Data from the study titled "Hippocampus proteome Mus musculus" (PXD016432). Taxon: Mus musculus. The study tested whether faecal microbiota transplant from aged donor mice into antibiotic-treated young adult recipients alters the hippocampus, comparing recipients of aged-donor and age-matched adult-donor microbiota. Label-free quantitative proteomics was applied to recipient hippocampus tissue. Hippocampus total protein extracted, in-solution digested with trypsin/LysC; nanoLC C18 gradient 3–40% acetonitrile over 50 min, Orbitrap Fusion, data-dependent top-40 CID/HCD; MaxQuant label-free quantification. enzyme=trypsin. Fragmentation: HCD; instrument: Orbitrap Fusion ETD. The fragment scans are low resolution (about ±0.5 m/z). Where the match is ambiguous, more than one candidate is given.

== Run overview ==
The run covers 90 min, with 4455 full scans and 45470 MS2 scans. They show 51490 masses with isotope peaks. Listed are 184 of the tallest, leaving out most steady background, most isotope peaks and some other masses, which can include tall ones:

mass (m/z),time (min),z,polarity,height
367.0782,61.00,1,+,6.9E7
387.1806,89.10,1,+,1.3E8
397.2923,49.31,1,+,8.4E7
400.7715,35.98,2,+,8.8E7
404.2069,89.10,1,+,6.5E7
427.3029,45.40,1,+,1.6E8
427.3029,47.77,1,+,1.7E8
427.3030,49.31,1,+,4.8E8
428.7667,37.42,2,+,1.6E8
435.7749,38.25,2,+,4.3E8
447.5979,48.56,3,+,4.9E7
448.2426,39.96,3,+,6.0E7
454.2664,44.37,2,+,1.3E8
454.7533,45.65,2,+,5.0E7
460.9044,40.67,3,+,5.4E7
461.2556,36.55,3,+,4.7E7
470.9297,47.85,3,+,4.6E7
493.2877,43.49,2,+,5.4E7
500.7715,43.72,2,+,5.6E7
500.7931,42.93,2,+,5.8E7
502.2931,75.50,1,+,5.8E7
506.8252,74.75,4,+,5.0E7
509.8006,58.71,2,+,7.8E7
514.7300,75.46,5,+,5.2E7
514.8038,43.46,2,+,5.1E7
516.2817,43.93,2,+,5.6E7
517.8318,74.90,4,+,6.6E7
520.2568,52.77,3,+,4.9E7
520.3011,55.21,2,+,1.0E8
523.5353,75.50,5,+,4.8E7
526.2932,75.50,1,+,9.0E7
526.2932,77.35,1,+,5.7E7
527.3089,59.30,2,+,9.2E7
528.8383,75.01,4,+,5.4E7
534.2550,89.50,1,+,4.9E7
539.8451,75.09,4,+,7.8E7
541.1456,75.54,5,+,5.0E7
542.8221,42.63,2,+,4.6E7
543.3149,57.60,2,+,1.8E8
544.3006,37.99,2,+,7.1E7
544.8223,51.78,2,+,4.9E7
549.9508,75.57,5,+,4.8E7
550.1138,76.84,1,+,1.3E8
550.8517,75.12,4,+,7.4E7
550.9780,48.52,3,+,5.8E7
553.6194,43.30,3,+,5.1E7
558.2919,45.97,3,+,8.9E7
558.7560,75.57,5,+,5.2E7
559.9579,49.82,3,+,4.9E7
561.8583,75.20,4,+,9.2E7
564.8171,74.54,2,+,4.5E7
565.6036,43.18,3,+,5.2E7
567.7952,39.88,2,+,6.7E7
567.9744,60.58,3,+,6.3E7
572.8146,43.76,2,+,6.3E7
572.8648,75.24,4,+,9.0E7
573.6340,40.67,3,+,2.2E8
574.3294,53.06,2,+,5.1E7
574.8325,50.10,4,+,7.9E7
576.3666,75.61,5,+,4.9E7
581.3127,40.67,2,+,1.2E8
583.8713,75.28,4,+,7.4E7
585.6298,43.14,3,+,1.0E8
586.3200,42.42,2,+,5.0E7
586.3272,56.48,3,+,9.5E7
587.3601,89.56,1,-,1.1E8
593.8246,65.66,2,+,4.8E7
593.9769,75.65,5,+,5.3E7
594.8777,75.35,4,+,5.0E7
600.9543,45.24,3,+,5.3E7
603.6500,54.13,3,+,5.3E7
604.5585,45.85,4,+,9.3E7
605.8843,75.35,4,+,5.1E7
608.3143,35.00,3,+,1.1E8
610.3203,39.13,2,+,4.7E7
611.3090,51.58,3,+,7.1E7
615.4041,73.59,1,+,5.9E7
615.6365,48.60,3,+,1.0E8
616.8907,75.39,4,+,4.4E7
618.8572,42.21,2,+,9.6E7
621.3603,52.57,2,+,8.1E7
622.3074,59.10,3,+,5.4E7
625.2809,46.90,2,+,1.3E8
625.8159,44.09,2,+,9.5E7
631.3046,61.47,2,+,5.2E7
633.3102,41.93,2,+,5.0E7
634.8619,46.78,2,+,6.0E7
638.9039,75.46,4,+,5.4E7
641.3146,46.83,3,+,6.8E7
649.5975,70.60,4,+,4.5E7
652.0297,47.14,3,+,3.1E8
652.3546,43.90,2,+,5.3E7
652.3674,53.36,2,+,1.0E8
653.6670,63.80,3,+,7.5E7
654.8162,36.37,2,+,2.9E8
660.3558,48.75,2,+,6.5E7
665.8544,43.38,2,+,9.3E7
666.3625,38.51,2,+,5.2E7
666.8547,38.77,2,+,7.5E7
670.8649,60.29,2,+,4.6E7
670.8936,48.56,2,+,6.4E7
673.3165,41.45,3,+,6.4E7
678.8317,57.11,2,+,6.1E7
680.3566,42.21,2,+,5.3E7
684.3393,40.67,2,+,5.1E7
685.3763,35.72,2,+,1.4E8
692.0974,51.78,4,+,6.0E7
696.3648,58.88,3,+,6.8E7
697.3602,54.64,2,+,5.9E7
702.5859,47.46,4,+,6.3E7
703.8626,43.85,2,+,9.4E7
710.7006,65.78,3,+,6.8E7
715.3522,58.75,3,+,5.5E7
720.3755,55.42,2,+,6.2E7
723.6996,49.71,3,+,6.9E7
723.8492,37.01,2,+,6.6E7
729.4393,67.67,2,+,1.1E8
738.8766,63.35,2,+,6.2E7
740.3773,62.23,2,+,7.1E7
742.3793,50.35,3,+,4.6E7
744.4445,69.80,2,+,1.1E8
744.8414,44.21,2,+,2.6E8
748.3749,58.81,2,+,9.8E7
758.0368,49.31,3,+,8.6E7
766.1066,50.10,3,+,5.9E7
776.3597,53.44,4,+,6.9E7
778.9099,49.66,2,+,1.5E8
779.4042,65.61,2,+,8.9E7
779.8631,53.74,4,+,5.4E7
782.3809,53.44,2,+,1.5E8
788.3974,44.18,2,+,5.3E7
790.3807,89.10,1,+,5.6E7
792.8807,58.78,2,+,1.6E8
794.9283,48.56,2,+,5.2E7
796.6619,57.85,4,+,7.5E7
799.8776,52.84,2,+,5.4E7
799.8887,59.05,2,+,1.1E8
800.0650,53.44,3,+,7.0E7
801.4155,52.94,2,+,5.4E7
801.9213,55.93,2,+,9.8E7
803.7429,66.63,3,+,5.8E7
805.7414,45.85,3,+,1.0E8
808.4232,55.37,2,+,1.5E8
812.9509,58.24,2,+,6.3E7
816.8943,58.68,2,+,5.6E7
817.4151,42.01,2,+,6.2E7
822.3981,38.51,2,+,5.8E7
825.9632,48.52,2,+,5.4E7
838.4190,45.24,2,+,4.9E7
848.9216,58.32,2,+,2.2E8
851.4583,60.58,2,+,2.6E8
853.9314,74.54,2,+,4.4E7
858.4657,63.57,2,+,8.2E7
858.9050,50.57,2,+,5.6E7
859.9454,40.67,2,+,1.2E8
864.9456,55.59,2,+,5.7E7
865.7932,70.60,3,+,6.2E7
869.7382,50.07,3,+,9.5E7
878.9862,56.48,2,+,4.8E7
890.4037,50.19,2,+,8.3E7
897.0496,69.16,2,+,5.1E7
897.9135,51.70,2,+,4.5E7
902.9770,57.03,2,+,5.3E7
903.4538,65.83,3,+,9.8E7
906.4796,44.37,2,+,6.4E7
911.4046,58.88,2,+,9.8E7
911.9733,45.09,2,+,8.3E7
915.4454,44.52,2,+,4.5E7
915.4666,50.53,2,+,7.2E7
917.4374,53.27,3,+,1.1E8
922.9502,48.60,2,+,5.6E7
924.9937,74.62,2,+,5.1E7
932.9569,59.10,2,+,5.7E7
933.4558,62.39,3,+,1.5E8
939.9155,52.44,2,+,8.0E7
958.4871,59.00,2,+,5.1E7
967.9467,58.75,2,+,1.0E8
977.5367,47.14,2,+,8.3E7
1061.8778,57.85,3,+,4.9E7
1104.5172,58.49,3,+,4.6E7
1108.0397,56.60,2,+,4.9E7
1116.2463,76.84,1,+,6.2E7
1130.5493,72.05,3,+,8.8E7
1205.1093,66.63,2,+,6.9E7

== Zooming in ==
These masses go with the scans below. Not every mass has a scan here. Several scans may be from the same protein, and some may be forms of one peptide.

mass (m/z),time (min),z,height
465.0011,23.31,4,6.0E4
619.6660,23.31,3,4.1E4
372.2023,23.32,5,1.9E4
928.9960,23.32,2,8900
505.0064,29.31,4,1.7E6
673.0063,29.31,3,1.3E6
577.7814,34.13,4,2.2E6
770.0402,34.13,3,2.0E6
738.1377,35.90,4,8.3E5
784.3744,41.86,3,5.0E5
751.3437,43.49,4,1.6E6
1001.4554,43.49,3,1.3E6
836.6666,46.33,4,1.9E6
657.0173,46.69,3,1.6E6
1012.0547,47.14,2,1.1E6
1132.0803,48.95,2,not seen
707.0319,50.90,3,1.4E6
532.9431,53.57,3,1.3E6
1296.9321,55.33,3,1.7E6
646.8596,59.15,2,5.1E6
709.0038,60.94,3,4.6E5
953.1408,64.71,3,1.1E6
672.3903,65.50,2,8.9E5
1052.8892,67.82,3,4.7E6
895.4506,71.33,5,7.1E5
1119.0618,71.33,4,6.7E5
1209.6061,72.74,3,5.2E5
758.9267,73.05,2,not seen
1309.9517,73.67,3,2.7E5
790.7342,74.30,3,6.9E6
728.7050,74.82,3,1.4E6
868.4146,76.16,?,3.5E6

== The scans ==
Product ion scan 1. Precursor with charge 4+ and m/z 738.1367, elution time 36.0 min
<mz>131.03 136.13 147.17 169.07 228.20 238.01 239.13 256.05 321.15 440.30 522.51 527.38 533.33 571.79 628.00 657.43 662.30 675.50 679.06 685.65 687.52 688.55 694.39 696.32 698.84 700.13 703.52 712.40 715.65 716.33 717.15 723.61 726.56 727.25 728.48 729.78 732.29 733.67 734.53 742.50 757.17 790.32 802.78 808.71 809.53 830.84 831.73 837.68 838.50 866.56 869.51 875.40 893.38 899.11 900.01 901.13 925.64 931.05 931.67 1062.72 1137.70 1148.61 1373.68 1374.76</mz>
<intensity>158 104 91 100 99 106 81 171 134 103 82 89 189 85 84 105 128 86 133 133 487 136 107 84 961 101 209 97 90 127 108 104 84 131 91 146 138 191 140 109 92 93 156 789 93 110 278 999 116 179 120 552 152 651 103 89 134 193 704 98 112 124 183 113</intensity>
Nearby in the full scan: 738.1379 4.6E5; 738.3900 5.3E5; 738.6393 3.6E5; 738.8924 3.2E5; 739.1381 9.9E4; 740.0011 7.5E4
Likeliest peptide: [Carbamidomethyl]-TPALSPQRPLTTQQPQSGTLKEPDSSK - fair
Matched peaks: 147.17 is y1 | 321.15 is y3 | 533.33 is y5 | 662.30 is y6 | 790.32 is y7 | 1148.61 is y11 | 1373.68 is y13 | 687.52 is y13++ | 808.71 is y22+++ | 875.40 is y24+++ | 899.11 is y25+++ | 256.05 is b2 | 440.30 is b4 | 527.38 is b5 | 238.01 is b2-H2O | 131.03 is a1 | 228.20 is a2 | 837.68 is b15++ or y23+++ | 1374.76 is y13 isotope

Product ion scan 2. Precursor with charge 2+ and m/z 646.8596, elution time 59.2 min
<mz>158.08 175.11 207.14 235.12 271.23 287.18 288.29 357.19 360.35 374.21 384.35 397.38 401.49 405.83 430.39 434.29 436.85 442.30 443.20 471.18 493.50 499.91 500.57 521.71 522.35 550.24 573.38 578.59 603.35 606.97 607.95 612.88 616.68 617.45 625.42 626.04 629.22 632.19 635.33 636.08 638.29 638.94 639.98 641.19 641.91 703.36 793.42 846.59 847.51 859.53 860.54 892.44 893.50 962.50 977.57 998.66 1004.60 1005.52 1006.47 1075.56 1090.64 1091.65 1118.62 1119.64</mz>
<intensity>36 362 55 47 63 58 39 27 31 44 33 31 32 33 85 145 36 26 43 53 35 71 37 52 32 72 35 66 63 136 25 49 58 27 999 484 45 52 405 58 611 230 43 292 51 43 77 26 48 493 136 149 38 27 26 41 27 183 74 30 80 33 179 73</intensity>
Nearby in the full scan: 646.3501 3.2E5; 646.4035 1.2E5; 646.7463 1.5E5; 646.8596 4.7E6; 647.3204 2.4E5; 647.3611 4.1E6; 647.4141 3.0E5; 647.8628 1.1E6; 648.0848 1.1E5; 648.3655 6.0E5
Likeliest peptide: unidentified

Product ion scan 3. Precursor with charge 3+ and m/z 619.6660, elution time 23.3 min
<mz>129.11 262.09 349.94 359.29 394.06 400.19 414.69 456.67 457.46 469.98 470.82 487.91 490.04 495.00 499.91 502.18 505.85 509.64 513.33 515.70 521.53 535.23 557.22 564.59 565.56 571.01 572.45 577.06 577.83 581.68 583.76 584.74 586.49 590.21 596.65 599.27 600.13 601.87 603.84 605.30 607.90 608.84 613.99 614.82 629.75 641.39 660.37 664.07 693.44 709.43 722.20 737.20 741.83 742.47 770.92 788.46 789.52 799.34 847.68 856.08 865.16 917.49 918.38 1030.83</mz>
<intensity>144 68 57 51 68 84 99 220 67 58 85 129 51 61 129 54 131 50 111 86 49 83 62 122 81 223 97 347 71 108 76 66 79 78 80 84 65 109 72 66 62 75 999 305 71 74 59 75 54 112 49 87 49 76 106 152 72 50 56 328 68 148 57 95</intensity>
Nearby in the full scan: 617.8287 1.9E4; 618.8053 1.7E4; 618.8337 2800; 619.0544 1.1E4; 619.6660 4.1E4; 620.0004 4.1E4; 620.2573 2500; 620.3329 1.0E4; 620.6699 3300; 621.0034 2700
Likeliest peptide: QITFLNAQIDRHC[Carbamidomethyl]LK - firm
Matched peaks: 557.22 is y4 | 414.69 is y6++ | 535.23 is y8++ | 456.67 is y11+++ | 505.85 is y12+++ | 865.16 is y14++ | 577.06 is y14+++ | 788.46 is b7 | 515.70 is b9++ | 856.08 is b14++ | 129.11 is y1-H2O | 613.99 is p-H2O+++ | 789.52 is b7 isotope

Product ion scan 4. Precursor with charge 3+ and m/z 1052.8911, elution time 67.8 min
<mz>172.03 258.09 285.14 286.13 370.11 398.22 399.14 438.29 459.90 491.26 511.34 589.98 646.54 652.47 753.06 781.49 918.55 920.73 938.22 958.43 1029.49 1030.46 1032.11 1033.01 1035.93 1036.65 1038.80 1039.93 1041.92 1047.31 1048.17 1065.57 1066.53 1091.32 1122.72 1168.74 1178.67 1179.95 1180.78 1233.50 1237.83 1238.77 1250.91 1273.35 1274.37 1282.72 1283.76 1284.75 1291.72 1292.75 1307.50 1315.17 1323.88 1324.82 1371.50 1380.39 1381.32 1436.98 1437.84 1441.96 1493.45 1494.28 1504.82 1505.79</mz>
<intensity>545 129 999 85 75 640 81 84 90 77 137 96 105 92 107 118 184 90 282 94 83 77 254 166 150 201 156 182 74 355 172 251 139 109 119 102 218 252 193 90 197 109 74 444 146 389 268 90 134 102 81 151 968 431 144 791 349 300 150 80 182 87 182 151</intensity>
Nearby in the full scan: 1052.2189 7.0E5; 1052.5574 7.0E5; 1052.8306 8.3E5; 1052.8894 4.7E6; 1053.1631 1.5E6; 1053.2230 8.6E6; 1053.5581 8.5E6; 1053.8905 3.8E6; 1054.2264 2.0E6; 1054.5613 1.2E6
Likeliest peptide: FDGVLGMGFPAQAVGGVTPVFDHILSQGVLK - tentative
Matched peaks: 589.98 is y17+++ | 1291.72 is b13 | 1504.82 is b16 | 753.06 is b16++ | 1307.50 is b26++ | 1371.50 is b27++ | 398.22 is y4-H2O | 646.54 is y19+++ or b13++ | 1047.31 is p-H2O+++ | 399.14 is y4-H2O isotope | 1292.75 is b13 isotope

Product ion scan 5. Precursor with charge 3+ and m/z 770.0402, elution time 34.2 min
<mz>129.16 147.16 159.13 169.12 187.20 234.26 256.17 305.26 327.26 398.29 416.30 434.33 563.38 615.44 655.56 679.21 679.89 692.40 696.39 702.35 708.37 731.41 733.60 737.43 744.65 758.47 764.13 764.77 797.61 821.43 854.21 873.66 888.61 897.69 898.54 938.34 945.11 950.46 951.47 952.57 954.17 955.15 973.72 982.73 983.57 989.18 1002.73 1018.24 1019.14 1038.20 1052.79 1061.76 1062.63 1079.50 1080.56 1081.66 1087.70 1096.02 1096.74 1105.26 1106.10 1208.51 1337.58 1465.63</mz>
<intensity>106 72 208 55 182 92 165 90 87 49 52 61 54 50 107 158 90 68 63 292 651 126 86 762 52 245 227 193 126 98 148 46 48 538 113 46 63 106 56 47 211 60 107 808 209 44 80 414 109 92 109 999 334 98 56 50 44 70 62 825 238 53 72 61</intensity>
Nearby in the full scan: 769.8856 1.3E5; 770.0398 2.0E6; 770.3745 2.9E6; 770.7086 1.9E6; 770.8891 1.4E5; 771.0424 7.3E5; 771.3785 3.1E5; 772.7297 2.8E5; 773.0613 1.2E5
Likeliest peptide: VSSAGLSLKKEEEEEEEEASK - firm
Matched peaks: 147.16 is y1 | 234.26 is y2 | 305.26 is y3 | 434.33 is y4 | 563.38 is y5 | 692.40 is y6 | 821.43 is y7 | 950.46 is y8 | 1079.50 is y9 | 1208.51 is y10 | 1337.58 is y11 | 1465.63 is y12 | 733.60 is y12++ | 797.61 is y13++ | 854.21 is y14++ | 897.69 is y15++ | 954.17 is y16++ | 982.73 is y17++ | 655.56 is y17+++ | 1018.24 is y18++ | 679.21 is y18+++ | 1061.76 is y19++ | 708.37 is y19+++ | 1105.26 is y20++ | 737.43 is y20+++ | 187.20 is b2 | 615.44 is b12++ | 679.89 is b13++ | 744.65 is b14++ | 873.66 is b16++ | 938.34 is b17++ | 1002.73 is b18++ | 1038.20 is b19++ | 129.16 is y1-H2O | 416.30 is y4-H2O | 888.61 is y15-H2O++ | 945.11 is y16-H2O++ | 973.72 is y17-H2O++ | 1052.79 is y19-H2O++ | 1096.02 is y20-H2O++ | 169.12 is b2-H2O | 256.17 is b3-H2O | 327.26 is b4-H2O | 159.13 is a2 | 764.13 is p-H2O+++ | 951.47 is y8 isotope | 1080.56 is y9 isotope

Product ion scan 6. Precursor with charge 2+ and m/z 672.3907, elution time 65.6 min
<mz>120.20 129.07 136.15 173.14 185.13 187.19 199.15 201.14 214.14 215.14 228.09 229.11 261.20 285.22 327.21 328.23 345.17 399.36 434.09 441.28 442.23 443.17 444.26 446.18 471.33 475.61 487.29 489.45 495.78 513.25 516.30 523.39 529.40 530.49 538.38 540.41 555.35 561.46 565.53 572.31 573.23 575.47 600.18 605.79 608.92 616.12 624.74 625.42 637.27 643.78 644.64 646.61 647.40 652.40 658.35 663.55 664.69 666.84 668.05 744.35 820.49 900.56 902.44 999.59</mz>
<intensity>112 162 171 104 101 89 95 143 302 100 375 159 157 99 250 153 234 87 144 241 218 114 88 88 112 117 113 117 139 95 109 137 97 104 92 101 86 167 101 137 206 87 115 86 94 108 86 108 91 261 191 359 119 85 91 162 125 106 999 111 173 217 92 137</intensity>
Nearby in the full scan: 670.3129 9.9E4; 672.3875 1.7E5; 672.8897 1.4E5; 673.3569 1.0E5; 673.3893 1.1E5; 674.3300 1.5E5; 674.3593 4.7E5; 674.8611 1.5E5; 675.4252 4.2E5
Likeliest peptide: [Carbamyl]-AVMVSNVLLINK - fair
Matched peaks: 261.20 is y2 | 487.29 is y4 | 900.56 is y8 | 999.59 is y9 | 214.14 is b2 | 345.17 is b3 | 444.26 is b4 | 744.35 is b7 | 129.07 is y1-H2O | 327.21 is b3-H2O | 513.25 is b5-H2O | 663.55 is p-H2O++

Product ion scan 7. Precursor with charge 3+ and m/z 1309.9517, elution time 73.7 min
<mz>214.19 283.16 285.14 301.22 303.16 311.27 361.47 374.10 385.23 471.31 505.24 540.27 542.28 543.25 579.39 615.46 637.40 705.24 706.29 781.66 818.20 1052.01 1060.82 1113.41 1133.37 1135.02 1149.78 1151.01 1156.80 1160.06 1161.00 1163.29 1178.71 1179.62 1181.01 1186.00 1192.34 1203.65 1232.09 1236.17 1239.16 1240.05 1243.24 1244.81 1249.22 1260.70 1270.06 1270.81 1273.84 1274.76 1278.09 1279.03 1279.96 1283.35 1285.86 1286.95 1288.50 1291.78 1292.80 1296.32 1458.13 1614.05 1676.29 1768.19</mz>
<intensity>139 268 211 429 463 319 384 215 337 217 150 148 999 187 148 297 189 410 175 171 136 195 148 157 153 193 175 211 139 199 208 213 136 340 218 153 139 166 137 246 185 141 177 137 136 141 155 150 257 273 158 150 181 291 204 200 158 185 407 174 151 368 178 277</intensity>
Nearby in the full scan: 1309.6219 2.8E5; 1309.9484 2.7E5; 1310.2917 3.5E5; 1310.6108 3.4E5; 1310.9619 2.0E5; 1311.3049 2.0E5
Likeliest peptide: [Carbamyl]-AGWNAYIDSLMADGTC[Carbamidomethyl]QDAAIVGYKDSPSVWAAVPGK - speculative
Matched peaks: 301.22 is y3 | 471.31 is y5 | 542.28 is y6 | 781.66 is y15++ | 1160.06 is y22++ | 1239.16 is y24++ | 283.16 is y3-H2O | 1203.65 is b23-H2O++

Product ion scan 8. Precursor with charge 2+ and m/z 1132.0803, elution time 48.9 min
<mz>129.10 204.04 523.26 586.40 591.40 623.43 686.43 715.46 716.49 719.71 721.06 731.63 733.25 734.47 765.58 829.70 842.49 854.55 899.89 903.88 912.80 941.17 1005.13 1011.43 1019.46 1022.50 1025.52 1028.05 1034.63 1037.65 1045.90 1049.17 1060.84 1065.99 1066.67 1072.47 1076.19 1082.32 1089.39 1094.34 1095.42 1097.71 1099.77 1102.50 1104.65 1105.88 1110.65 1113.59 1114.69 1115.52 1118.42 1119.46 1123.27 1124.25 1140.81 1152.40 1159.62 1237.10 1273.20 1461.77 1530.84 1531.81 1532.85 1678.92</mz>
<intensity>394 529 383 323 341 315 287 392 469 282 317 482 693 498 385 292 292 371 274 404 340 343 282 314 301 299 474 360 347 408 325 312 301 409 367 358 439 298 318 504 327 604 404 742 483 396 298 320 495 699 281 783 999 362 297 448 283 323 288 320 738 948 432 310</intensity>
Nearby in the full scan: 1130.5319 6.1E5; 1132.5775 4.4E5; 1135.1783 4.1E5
Likeliest peptide: TLGGEKFPLIEQTYYPNHR - good
Matched peaks: 523.26 is y4 | 686.43 is y5 | 1530.84 is y12 | 586.40 is b6 | 733.25 is b7 | 715.46 is b7-H2O | 1123.27 is p-H2O++

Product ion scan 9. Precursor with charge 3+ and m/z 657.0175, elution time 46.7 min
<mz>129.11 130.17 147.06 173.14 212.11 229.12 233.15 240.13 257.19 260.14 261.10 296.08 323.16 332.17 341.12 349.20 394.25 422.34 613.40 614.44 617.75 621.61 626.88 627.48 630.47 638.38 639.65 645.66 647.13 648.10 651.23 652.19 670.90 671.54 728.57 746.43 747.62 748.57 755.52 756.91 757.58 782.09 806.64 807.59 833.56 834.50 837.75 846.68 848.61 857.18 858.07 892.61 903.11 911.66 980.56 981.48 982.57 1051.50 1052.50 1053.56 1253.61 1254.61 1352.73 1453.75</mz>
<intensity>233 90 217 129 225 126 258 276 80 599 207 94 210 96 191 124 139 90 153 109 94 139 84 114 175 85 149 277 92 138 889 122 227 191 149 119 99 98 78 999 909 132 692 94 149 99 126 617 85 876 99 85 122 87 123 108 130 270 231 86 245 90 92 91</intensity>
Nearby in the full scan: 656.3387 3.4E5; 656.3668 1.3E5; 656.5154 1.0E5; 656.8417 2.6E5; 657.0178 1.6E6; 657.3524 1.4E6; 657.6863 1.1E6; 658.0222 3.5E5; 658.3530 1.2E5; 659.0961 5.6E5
Likeliest peptide: not identified

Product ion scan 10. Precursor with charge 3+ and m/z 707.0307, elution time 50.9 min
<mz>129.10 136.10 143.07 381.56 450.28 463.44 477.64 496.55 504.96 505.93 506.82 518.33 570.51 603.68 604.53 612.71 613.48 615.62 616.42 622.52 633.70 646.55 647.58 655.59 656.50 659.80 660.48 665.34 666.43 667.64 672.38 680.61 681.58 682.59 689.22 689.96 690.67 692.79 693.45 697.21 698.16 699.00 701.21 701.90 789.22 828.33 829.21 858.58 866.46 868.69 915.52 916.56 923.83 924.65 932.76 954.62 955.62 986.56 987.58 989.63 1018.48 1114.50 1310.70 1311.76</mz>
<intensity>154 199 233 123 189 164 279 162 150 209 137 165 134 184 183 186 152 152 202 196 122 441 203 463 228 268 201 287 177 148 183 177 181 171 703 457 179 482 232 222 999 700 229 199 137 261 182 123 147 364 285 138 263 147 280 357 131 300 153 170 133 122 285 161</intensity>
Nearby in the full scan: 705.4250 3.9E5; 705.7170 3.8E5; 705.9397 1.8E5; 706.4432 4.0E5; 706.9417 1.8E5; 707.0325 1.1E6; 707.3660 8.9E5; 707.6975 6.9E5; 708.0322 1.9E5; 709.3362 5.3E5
Likeliest peptide: [Carbamyl]-VLQC[Carbamidomethyl]HKPVQASYFETLR - good
Matched peaks: 518.33 is y4 | 665.34 is y5 | 828.33 is y6 | 915.52 is y7 | 986.56 is y8 | 1114.50 is y9 | 1310.70 is y11 | 655.59 is y11++ | 868.69 is y14++ | 932.76 is y15++ | 143.07 is b1 | 646.55 is b11++ | 701.21 is p-H2O+++ | 136.10 is imm(Y) | 987.58 is y8 isotope | 1311.76 is y11 isotope

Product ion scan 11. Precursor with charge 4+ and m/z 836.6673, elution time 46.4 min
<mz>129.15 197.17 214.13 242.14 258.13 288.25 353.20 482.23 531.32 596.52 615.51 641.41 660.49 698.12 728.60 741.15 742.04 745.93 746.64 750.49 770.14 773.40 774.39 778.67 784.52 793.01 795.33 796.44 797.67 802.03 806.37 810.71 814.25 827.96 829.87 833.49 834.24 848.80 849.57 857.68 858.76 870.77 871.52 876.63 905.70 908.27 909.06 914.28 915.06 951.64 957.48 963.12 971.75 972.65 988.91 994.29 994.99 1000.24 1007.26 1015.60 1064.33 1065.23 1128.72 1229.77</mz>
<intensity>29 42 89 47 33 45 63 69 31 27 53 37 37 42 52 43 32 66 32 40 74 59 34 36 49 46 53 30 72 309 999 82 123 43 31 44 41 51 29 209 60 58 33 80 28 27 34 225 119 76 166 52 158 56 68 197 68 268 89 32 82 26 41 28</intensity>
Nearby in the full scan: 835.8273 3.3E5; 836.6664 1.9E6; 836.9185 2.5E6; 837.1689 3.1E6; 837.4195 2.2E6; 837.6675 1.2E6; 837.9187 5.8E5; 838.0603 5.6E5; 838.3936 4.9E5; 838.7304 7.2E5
Likeliest peptide: none found

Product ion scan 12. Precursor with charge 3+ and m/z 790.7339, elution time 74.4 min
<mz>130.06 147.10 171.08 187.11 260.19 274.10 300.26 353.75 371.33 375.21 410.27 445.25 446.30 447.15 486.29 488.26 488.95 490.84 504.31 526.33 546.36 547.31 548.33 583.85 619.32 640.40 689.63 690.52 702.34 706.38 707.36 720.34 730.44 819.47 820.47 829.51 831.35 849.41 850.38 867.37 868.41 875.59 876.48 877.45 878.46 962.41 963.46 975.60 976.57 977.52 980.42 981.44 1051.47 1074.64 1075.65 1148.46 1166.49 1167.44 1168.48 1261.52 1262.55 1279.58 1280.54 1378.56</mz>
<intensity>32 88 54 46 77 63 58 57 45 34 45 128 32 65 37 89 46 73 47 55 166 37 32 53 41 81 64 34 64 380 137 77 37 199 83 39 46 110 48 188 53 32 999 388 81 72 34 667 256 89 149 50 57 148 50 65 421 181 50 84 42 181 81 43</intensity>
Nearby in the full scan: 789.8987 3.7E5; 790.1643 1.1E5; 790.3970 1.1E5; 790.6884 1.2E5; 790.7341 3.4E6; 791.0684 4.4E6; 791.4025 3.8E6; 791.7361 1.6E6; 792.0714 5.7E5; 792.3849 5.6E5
Likeliest peptide: KAQPNSSYQSNIAHLNNENLK - fair
Matched peaks: 147.10 is y1 | 260.19 is y2 | 1279.58 is y11 | 640.40 is y11++ | 829.51 is y14++ | 876.48 is b8 | 546.36 is b10++ | 130.06 is y1-NH3 | 486.29 is y4-NH3 | 300.26 is a3 | 1280.54 is y11 isotope

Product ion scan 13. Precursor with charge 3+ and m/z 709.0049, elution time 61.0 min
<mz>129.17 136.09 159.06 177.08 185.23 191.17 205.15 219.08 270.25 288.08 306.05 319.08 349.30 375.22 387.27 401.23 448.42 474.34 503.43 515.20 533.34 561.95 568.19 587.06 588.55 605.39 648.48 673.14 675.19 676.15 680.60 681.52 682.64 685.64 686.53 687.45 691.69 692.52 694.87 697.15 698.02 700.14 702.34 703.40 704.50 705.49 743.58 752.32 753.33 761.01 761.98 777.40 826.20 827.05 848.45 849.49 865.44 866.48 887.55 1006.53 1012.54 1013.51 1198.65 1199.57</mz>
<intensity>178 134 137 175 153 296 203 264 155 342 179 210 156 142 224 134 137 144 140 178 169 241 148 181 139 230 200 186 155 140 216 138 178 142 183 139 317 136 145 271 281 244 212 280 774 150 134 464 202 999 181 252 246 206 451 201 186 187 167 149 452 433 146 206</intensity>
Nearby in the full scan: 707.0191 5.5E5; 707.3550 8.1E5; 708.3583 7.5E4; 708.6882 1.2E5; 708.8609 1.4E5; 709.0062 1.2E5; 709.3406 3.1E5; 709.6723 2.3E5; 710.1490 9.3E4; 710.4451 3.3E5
Likeliest peptide: WDAC[Carbamidomethyl]ANMKVWLFETTPR - tentative
Matched peaks: 474.34 is y4 | 704.50 is y11++ | 761.01 is y12++ | 533.34 is b4 | 515.20 is b4-H2O | 703.40 is p-H2O+++ | 159.06 is imm(W)

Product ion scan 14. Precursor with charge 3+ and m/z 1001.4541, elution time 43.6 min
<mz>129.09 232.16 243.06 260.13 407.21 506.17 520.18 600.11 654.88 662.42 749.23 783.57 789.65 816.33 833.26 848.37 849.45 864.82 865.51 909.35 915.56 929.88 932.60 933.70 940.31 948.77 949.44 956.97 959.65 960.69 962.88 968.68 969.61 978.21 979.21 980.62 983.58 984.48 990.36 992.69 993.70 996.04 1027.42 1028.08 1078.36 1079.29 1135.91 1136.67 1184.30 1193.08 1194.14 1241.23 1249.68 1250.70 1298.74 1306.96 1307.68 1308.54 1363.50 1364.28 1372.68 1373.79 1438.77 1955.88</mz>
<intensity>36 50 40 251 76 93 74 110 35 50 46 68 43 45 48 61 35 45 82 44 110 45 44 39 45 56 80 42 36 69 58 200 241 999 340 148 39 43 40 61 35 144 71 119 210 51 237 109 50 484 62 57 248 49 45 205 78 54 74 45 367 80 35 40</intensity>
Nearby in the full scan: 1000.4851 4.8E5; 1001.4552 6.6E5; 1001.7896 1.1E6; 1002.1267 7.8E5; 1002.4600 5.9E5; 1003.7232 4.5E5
Likeliest peptide: VC[Carbamidomethyl]MDLNDTVPEYKETTEESVKETER - good
Matched peaks: 662.42 is y5 | 654.88 is y11++ | 864.82 is y14++ | 978.21 is y16++ | 1027.42 is y17++ | 1135.91 is y19++ | 833.26 is y21+++ | 1306.96 is y22++ | 915.56 is y23+++ | 968.68 is y24+++ | 260.13 is b2 | 506.17 is b4 | 949.44 is b8 | 232.16 is a2 | 1078.36 is y18++ or b18++

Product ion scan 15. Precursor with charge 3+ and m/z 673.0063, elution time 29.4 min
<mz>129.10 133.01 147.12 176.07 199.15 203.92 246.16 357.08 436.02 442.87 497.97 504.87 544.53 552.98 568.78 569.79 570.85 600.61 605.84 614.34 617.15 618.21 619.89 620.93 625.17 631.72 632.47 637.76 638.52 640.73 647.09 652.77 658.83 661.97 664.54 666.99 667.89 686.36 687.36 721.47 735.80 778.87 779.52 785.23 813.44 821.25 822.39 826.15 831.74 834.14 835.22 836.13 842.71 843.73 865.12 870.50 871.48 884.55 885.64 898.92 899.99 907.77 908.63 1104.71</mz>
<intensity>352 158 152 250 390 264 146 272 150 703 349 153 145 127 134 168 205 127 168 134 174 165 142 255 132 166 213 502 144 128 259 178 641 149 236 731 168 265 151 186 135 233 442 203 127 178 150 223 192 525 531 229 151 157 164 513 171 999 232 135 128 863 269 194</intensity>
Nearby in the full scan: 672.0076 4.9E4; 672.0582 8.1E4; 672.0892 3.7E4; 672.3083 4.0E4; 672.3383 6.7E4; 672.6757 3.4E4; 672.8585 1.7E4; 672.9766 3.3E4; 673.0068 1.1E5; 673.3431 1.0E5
Likeliest peptide: [Carbamyl]-C[Carbamidomethyl]GSLGNIHHKPGGGQVEVK - good
Matched peaks: 147.12 is y1 | 246.16 is y2 | 870.50 is y9 | 436.02 is y9++ | 568.78 is y11++ | 778.87 is y15++ | 835.22 is y16++ | 907.77 is y18++ | 203.92 is b1 | 129.10 is y1-H2O | 176.07 is a1 | 666.99 is p-H2O+++ | 871.48 is y9 isotope

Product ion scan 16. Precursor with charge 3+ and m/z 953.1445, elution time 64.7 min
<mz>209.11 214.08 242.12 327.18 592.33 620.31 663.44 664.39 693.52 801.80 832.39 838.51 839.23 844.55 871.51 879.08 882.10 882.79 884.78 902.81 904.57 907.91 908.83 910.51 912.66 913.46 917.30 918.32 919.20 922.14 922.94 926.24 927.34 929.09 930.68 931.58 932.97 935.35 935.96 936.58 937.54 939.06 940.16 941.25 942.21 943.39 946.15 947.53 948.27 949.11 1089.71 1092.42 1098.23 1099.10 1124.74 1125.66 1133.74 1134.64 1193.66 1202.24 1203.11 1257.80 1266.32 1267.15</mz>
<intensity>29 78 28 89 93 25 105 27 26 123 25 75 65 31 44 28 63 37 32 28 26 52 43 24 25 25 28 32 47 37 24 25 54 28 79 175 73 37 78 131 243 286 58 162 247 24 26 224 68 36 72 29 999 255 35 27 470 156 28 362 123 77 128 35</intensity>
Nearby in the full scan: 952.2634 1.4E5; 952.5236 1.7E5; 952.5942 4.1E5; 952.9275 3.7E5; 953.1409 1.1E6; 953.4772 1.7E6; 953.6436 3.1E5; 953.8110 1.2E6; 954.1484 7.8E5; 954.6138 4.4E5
Likeliest peptide: [Carbamyl]-GIIQHAPNLENIELYWNSYNNRR - speculative
Matched peaks: 871.51 is y13++ | 935.96 is y14++ | 1098.23 is y17++ | 1133.74 is y18++ | 1202.24 is y19++ | 801.80 is y19+++ | 1266.32 is y20++ | 214.08 is b2 | 327.18 is b3 | 592.33 is b5 | 663.44 is b6 | 947.53 is p-H2O+++ | 664.39 is b6 isotope

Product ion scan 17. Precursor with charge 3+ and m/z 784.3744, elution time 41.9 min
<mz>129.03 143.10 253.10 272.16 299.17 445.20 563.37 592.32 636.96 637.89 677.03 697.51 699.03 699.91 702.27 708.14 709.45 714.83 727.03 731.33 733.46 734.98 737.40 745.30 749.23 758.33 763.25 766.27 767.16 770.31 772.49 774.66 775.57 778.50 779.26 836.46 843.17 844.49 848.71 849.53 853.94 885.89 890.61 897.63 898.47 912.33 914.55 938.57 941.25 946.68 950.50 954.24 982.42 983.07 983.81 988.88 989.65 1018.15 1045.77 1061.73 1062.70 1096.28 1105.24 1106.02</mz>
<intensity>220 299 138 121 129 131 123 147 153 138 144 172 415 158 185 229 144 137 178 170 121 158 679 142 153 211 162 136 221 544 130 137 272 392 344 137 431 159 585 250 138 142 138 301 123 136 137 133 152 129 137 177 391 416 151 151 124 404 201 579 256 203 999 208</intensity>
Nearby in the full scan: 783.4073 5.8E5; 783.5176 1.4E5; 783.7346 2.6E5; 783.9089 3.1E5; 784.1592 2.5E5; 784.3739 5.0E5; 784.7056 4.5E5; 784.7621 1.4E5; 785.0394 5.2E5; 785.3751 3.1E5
Against scan 5, this peptide measures about 43.00 Da heavier. The peaks in common include that scan's y14++, y15++, y16++, y17++, y18++, y19++, y20++ and y20+++. Moved by the same mass, divided by the ion's charge: that scan's b12++ to 636.96, b14++ to 766.27.
Likeliest peptide: [Carbamyl]-VSSAGLSLKKEEEEEEEEASK - fair
Matched peaks: 733.46 is y12++ | 853.94 is y14++ | 897.63 is y15++ | 954.24 is y16++ | 982.42 is y17++ | 1018.15 is y18++ | 1061.73 is y19++ | 1105.24 is y20++ | 737.40 is y20+++ | 143.10 is b1 | 445.20 is b5 | 758.33 is b8 | 636.96 is b12++ | 766.27 is b14++ | 129.03 is y1-H2O | 299.17 is b3-H2O | 563.37 is y5 or b11-H2O++ | 950.50 is y8 or b17-H2O++ | 778.50 is p-H2O+++

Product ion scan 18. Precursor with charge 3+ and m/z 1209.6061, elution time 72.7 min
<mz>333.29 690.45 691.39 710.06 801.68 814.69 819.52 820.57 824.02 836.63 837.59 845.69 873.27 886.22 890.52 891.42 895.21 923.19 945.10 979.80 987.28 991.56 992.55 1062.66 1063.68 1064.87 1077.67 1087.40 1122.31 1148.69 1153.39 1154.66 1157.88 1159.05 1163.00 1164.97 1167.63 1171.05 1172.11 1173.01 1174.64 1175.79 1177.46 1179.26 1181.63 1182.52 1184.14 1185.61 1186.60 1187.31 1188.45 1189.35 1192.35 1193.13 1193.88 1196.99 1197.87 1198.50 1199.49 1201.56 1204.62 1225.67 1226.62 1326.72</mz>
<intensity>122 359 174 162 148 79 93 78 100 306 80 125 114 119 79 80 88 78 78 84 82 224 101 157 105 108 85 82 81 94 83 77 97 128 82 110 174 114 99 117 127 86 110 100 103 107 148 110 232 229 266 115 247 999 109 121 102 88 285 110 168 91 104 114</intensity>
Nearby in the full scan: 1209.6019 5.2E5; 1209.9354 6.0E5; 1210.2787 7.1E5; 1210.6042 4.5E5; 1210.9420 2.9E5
Likeliest peptide: [Carbamyl]-VKVENHYDFQDIASVVALTQTYATAEPFIDAK - fair
Matched peaks: 333.29 is y3 | 690.45 is y6 | 819.52 is y7 | 890.52 is y8 | 991.56 is y9 | 1062.66 is y10 | 1225.67 is y11 | 1326.72 is y12 | 1163.00 is y22++ | 1226.62 is y23++ | 710.06 is b11++ | 845.69 is b14++ | 895.21 is b15++ | 1087.40 is b19++ | 1201.56 is b21++ | 836.63 is b14-H2O++ | 691.39 is y6 isotope | 992.55 is y9 isotope | 1063.68 is y10 isotope

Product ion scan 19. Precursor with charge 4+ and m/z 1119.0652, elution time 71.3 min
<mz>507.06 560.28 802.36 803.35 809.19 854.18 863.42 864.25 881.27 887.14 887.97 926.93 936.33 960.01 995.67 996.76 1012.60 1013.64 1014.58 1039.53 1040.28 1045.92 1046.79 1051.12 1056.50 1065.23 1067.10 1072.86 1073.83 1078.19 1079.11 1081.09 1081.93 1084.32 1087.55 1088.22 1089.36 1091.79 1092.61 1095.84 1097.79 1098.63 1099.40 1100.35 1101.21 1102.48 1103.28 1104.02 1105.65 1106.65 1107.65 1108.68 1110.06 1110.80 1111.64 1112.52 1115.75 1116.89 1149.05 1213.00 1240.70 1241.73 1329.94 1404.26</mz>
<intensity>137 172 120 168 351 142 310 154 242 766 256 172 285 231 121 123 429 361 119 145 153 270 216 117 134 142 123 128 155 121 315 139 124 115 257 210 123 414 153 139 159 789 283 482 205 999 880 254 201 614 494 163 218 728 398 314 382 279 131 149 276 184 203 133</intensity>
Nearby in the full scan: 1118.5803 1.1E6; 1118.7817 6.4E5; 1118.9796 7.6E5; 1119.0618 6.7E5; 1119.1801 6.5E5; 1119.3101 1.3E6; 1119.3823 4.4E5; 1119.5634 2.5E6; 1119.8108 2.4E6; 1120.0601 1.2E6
Likeliest peptide: ELSHHEFFMPGLVDTHIHAPQYAFAGSNVDLPLLEWLNK - good
Matched peaks: 560.28 is y4 | 802.36 is y6 | 1012.60 is y8 | 507.06 is y8++ | 1240.70 is y10 | 1073.83 is y29+++ | 1100.35 is b19++ | 1213.00 is b21++ | 863.42 is b22+++ | 1329.94 is b23++ | 887.14 is b23+++ | 1241.73 is y10 isotope

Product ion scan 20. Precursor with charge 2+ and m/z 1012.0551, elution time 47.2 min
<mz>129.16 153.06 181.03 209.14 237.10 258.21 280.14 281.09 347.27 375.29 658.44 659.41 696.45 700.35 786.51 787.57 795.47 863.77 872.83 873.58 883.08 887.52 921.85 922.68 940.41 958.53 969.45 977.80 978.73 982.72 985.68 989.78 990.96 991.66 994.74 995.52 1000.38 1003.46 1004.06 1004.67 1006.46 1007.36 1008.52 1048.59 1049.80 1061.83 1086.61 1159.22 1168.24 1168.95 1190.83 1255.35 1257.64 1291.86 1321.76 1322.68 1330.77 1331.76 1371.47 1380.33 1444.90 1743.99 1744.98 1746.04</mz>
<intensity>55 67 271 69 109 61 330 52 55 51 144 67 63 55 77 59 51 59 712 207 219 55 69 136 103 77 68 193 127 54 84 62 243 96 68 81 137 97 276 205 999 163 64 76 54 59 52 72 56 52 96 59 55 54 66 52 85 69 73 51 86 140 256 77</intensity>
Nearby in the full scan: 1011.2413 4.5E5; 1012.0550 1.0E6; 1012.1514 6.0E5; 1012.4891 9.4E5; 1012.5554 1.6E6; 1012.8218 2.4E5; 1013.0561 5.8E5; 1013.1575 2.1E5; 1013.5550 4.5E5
Likeliest peptide: [Carbamyl]-HVPGGGSVQIVYKPVDLSK - tentative
Matched peaks: 347.27 is y3 | 658.44 is y6 | 786.51 is y7 | 1048.59 is y9 | 795.47 is y15++ | 1743.99 is y17 | 872.83 is y17++ | 181.03 is b1 | 280.14 is b2 | 129.16 is y1-H2O | 958.53 is b10-NH3 | 1444.90 is b14-H2O | 153.06 is a1 | 659.41 is y6 isotope

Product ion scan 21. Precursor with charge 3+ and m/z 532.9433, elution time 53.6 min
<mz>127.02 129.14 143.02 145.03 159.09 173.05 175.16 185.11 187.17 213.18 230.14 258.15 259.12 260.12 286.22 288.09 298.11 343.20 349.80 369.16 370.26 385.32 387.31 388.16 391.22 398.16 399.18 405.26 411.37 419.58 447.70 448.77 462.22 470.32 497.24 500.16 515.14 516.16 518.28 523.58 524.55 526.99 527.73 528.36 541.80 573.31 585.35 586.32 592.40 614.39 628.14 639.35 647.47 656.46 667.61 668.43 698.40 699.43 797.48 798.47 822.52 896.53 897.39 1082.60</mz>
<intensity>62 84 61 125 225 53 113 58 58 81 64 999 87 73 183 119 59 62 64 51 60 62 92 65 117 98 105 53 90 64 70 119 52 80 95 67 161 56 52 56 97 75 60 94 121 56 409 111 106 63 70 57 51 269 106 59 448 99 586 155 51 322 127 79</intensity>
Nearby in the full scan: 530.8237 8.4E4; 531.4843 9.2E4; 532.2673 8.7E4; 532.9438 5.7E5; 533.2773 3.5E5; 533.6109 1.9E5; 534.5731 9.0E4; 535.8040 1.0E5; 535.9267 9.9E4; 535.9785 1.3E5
Likeliest peptide: [Carbamidomethyl]-DLGATWVVLGHSER - fair; else D[Carbamidomethyl]LGATWVVLGHSER - speculative
Too few site-determining ions to place the modification firmly.
Matched peaks, assuming the first: 175.16 is y1 | 391.22 is y3 | 528.36 is y4 | 585.35 is y5 | 698.40 is y6 | 349.80 is y6++ | 797.48 is y7 | 399.18 is y7++ | 896.53 is y8 | 448.77 is y8++ | 1082.60 is y9 | 541.80 is y9++ | 592.40 is y10++ | 656.46 is y12++ | 173.05 is b1 | 286.22 is b2 | 343.20 is b3 | 515.14 is b5 | 497.24 is b5-H2O | 145.03 is a1 | 258.15 is a2 | 159.09 is imm(W) | 516.16 is b5 isotope | 586.32 is y5 isotope | 699.43 is y6 isotope | 798.47 is y7 isotope | 897.39 is y8 isotope

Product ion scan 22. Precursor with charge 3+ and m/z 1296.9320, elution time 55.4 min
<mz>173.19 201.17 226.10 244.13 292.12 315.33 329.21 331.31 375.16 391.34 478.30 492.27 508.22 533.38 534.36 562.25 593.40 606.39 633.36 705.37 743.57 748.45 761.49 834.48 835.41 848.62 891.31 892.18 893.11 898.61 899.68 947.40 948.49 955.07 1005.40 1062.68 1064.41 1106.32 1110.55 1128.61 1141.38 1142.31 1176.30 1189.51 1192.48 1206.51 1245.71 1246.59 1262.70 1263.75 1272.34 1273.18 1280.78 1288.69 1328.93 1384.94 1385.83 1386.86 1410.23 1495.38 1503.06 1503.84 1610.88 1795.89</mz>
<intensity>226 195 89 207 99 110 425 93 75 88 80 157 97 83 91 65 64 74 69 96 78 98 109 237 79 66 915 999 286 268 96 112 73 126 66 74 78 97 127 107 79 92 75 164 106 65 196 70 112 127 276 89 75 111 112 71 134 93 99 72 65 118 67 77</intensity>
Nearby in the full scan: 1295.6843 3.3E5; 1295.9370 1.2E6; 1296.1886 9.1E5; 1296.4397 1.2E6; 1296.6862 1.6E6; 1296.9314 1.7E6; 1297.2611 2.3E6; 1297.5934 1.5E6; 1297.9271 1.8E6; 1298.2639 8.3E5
Likeliest peptide: none found

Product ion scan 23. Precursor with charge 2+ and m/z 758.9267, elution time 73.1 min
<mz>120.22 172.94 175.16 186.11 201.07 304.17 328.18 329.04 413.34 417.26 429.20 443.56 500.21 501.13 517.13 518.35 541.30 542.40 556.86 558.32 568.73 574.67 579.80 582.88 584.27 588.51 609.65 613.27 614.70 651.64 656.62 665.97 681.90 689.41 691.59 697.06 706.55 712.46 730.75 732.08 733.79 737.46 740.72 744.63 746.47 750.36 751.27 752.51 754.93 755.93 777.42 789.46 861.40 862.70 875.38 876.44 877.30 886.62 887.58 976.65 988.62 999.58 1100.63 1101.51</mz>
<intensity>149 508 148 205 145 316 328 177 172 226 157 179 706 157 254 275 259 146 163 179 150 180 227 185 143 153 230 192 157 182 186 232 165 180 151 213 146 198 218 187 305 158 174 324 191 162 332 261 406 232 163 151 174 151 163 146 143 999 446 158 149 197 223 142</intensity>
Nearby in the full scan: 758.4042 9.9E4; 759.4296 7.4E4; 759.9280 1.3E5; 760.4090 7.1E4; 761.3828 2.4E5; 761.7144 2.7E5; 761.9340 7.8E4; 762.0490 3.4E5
Likeliest peptide: [Carbamyl]-EMLTLPTFPVVVK - good
Matched peaks: 541.30 is y5 | 789.46 is y7 | 886.62 is y8 | 999.58 is y9 | 1100.63 is y10 | 172.94 is b1 | 304.17 is b2 | 417.26 is b3 | 518.35 is b4 | 976.65 is b8 | 613.27 is b5-H2O | 500.21 is b4-H2O or y9++ | 120.22 is imm(F) | 887.58 is y8 isotope | 1101.51 is y10 isotope

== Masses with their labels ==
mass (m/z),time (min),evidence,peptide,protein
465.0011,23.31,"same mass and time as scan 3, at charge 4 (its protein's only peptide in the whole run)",QITFLNAQIDRHC[Carbamidomethyl]LK,Rgs6 (rests on one peptide)
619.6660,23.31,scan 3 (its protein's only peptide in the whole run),QITFLNAQIDRHC[Carbamidomethyl]LK,Rgs6 (rests on one peptide)
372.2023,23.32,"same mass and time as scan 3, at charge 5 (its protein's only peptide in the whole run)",QITFLNAQIDRHC[Carbamidomethyl]LK,Rgs6 (rests on one peptide)
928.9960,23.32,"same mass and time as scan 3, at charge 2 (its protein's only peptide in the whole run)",QITFLNAQIDRHC[Carbamidomethyl]LK,Rgs6 (rests on one peptide)
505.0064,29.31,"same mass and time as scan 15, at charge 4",[Carbamyl]-C[Carbamidomethyl]GSLGNIHHKPGGGQVEVK,Mapt
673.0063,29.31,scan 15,[Carbamyl]-C[Carbamidomethyl]GSLGNIHHKPGGGQVEVK,Mapt
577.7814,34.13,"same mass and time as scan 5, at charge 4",VSSAGLSLKKEEEEEEEEASK,Ina
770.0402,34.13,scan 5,VSSAGLSLKKEEEEEEEEASK,Ina
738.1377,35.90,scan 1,[Carbamidomethyl]-TPALSPQRPLTTQQPQSGTLKEPDSSK (uncertain),"Syn2, if the peptide is right"
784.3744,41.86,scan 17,[Carbamyl]-VSSAGLSLKKEEEEEEEEASK (uncertain),"Ina, if the peptide is right"
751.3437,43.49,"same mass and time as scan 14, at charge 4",VC[Carbamidomethyl]MDLNDTVPEYKETTEESVKETER,Gda
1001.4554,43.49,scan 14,VC[Carbamidomethyl]MDLNDTVPEYKETTEESVKETER,Gda
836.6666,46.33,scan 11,unassigned,-
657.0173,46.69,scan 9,unassigned,-
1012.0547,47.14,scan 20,[Carbamyl]-HVPGGGSVQIVYKPVDLSK (only a guess),"Mapt, if the peptide is right"
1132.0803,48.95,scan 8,TLGGEKFPLIEQTYYPNHR,Syn2
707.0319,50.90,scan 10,[Carbamyl]-VLQC[Carbamidomethyl]HKPVQASYFETLR,Nudt3
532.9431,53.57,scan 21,[Carbamidomethyl]-DLGATWVVLGHSER (site uncertain),Tpi1
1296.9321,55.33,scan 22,unassigned,-
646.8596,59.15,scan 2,unassigned,-
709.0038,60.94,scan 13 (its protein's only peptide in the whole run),WDAC[Carbamidomethyl]ANMKVWLFETTPR (only a guess),"Lpcat3, if the peptide is right (rests on one peptide)"
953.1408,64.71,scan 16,[Carbamyl]-GIIQHAPNLENIELYWNSYNNRR (only a guess),"Ndrg2, if the peptide is right"
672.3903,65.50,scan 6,[Carbamyl]-AVMVSNVLLINK (uncertain),"Gda, if the peptide is right"
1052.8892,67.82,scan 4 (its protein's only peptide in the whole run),FDGVLGMGFPAQAVGGVTPVFDHILSQGVLK (uncertain),"Ren1 (or a close relative), if the peptide is right (rests on one peptide)"
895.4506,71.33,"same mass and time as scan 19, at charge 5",ELSHHEFFMPGLVDTHIHAPQYAFAGSNVDLPLLEWLNK,Gda
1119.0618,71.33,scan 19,ELSHHEFFMPGLVDTHIHAPQYAFAGSNVDLPLLEWLNK,Gda
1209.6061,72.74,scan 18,[Carbamyl]-VKVENHYDFQDIASVVALTQTYATAEPFIDAK (uncertain),"Syn2, if the peptide is right"
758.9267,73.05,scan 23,[Carbamyl]-EMLTLPTFPVVVK,Syn2
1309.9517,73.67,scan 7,[Carbamyl]-AGWNAYIDSLMADGTC[Carbamidomethyl]QDAAIVGYKDSPSVWAAVPGK (only a guess),"Pfn1, if the peptide is right"
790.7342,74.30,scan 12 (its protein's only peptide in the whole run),KAQPNSSYQSNIAHLNNENLK (uncertain),"Cdk5r1, if the peptide is right (rests on one peptide)"
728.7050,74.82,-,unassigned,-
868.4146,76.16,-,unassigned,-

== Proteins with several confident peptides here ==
- Scans 8 and 23: 2 peptides of Synapsin-2 (Syn2, Q64332). These scans cover residues 239-270 of its 586 residues. Scans 1 and 18 may belong here too.
- Scans 14 and 19: 2 peptides of Guanine deaminase (Gda, Q9R111). These scans cover residues 67-105 and 169-193 of its 454 residues. Scan 6 may belong here too.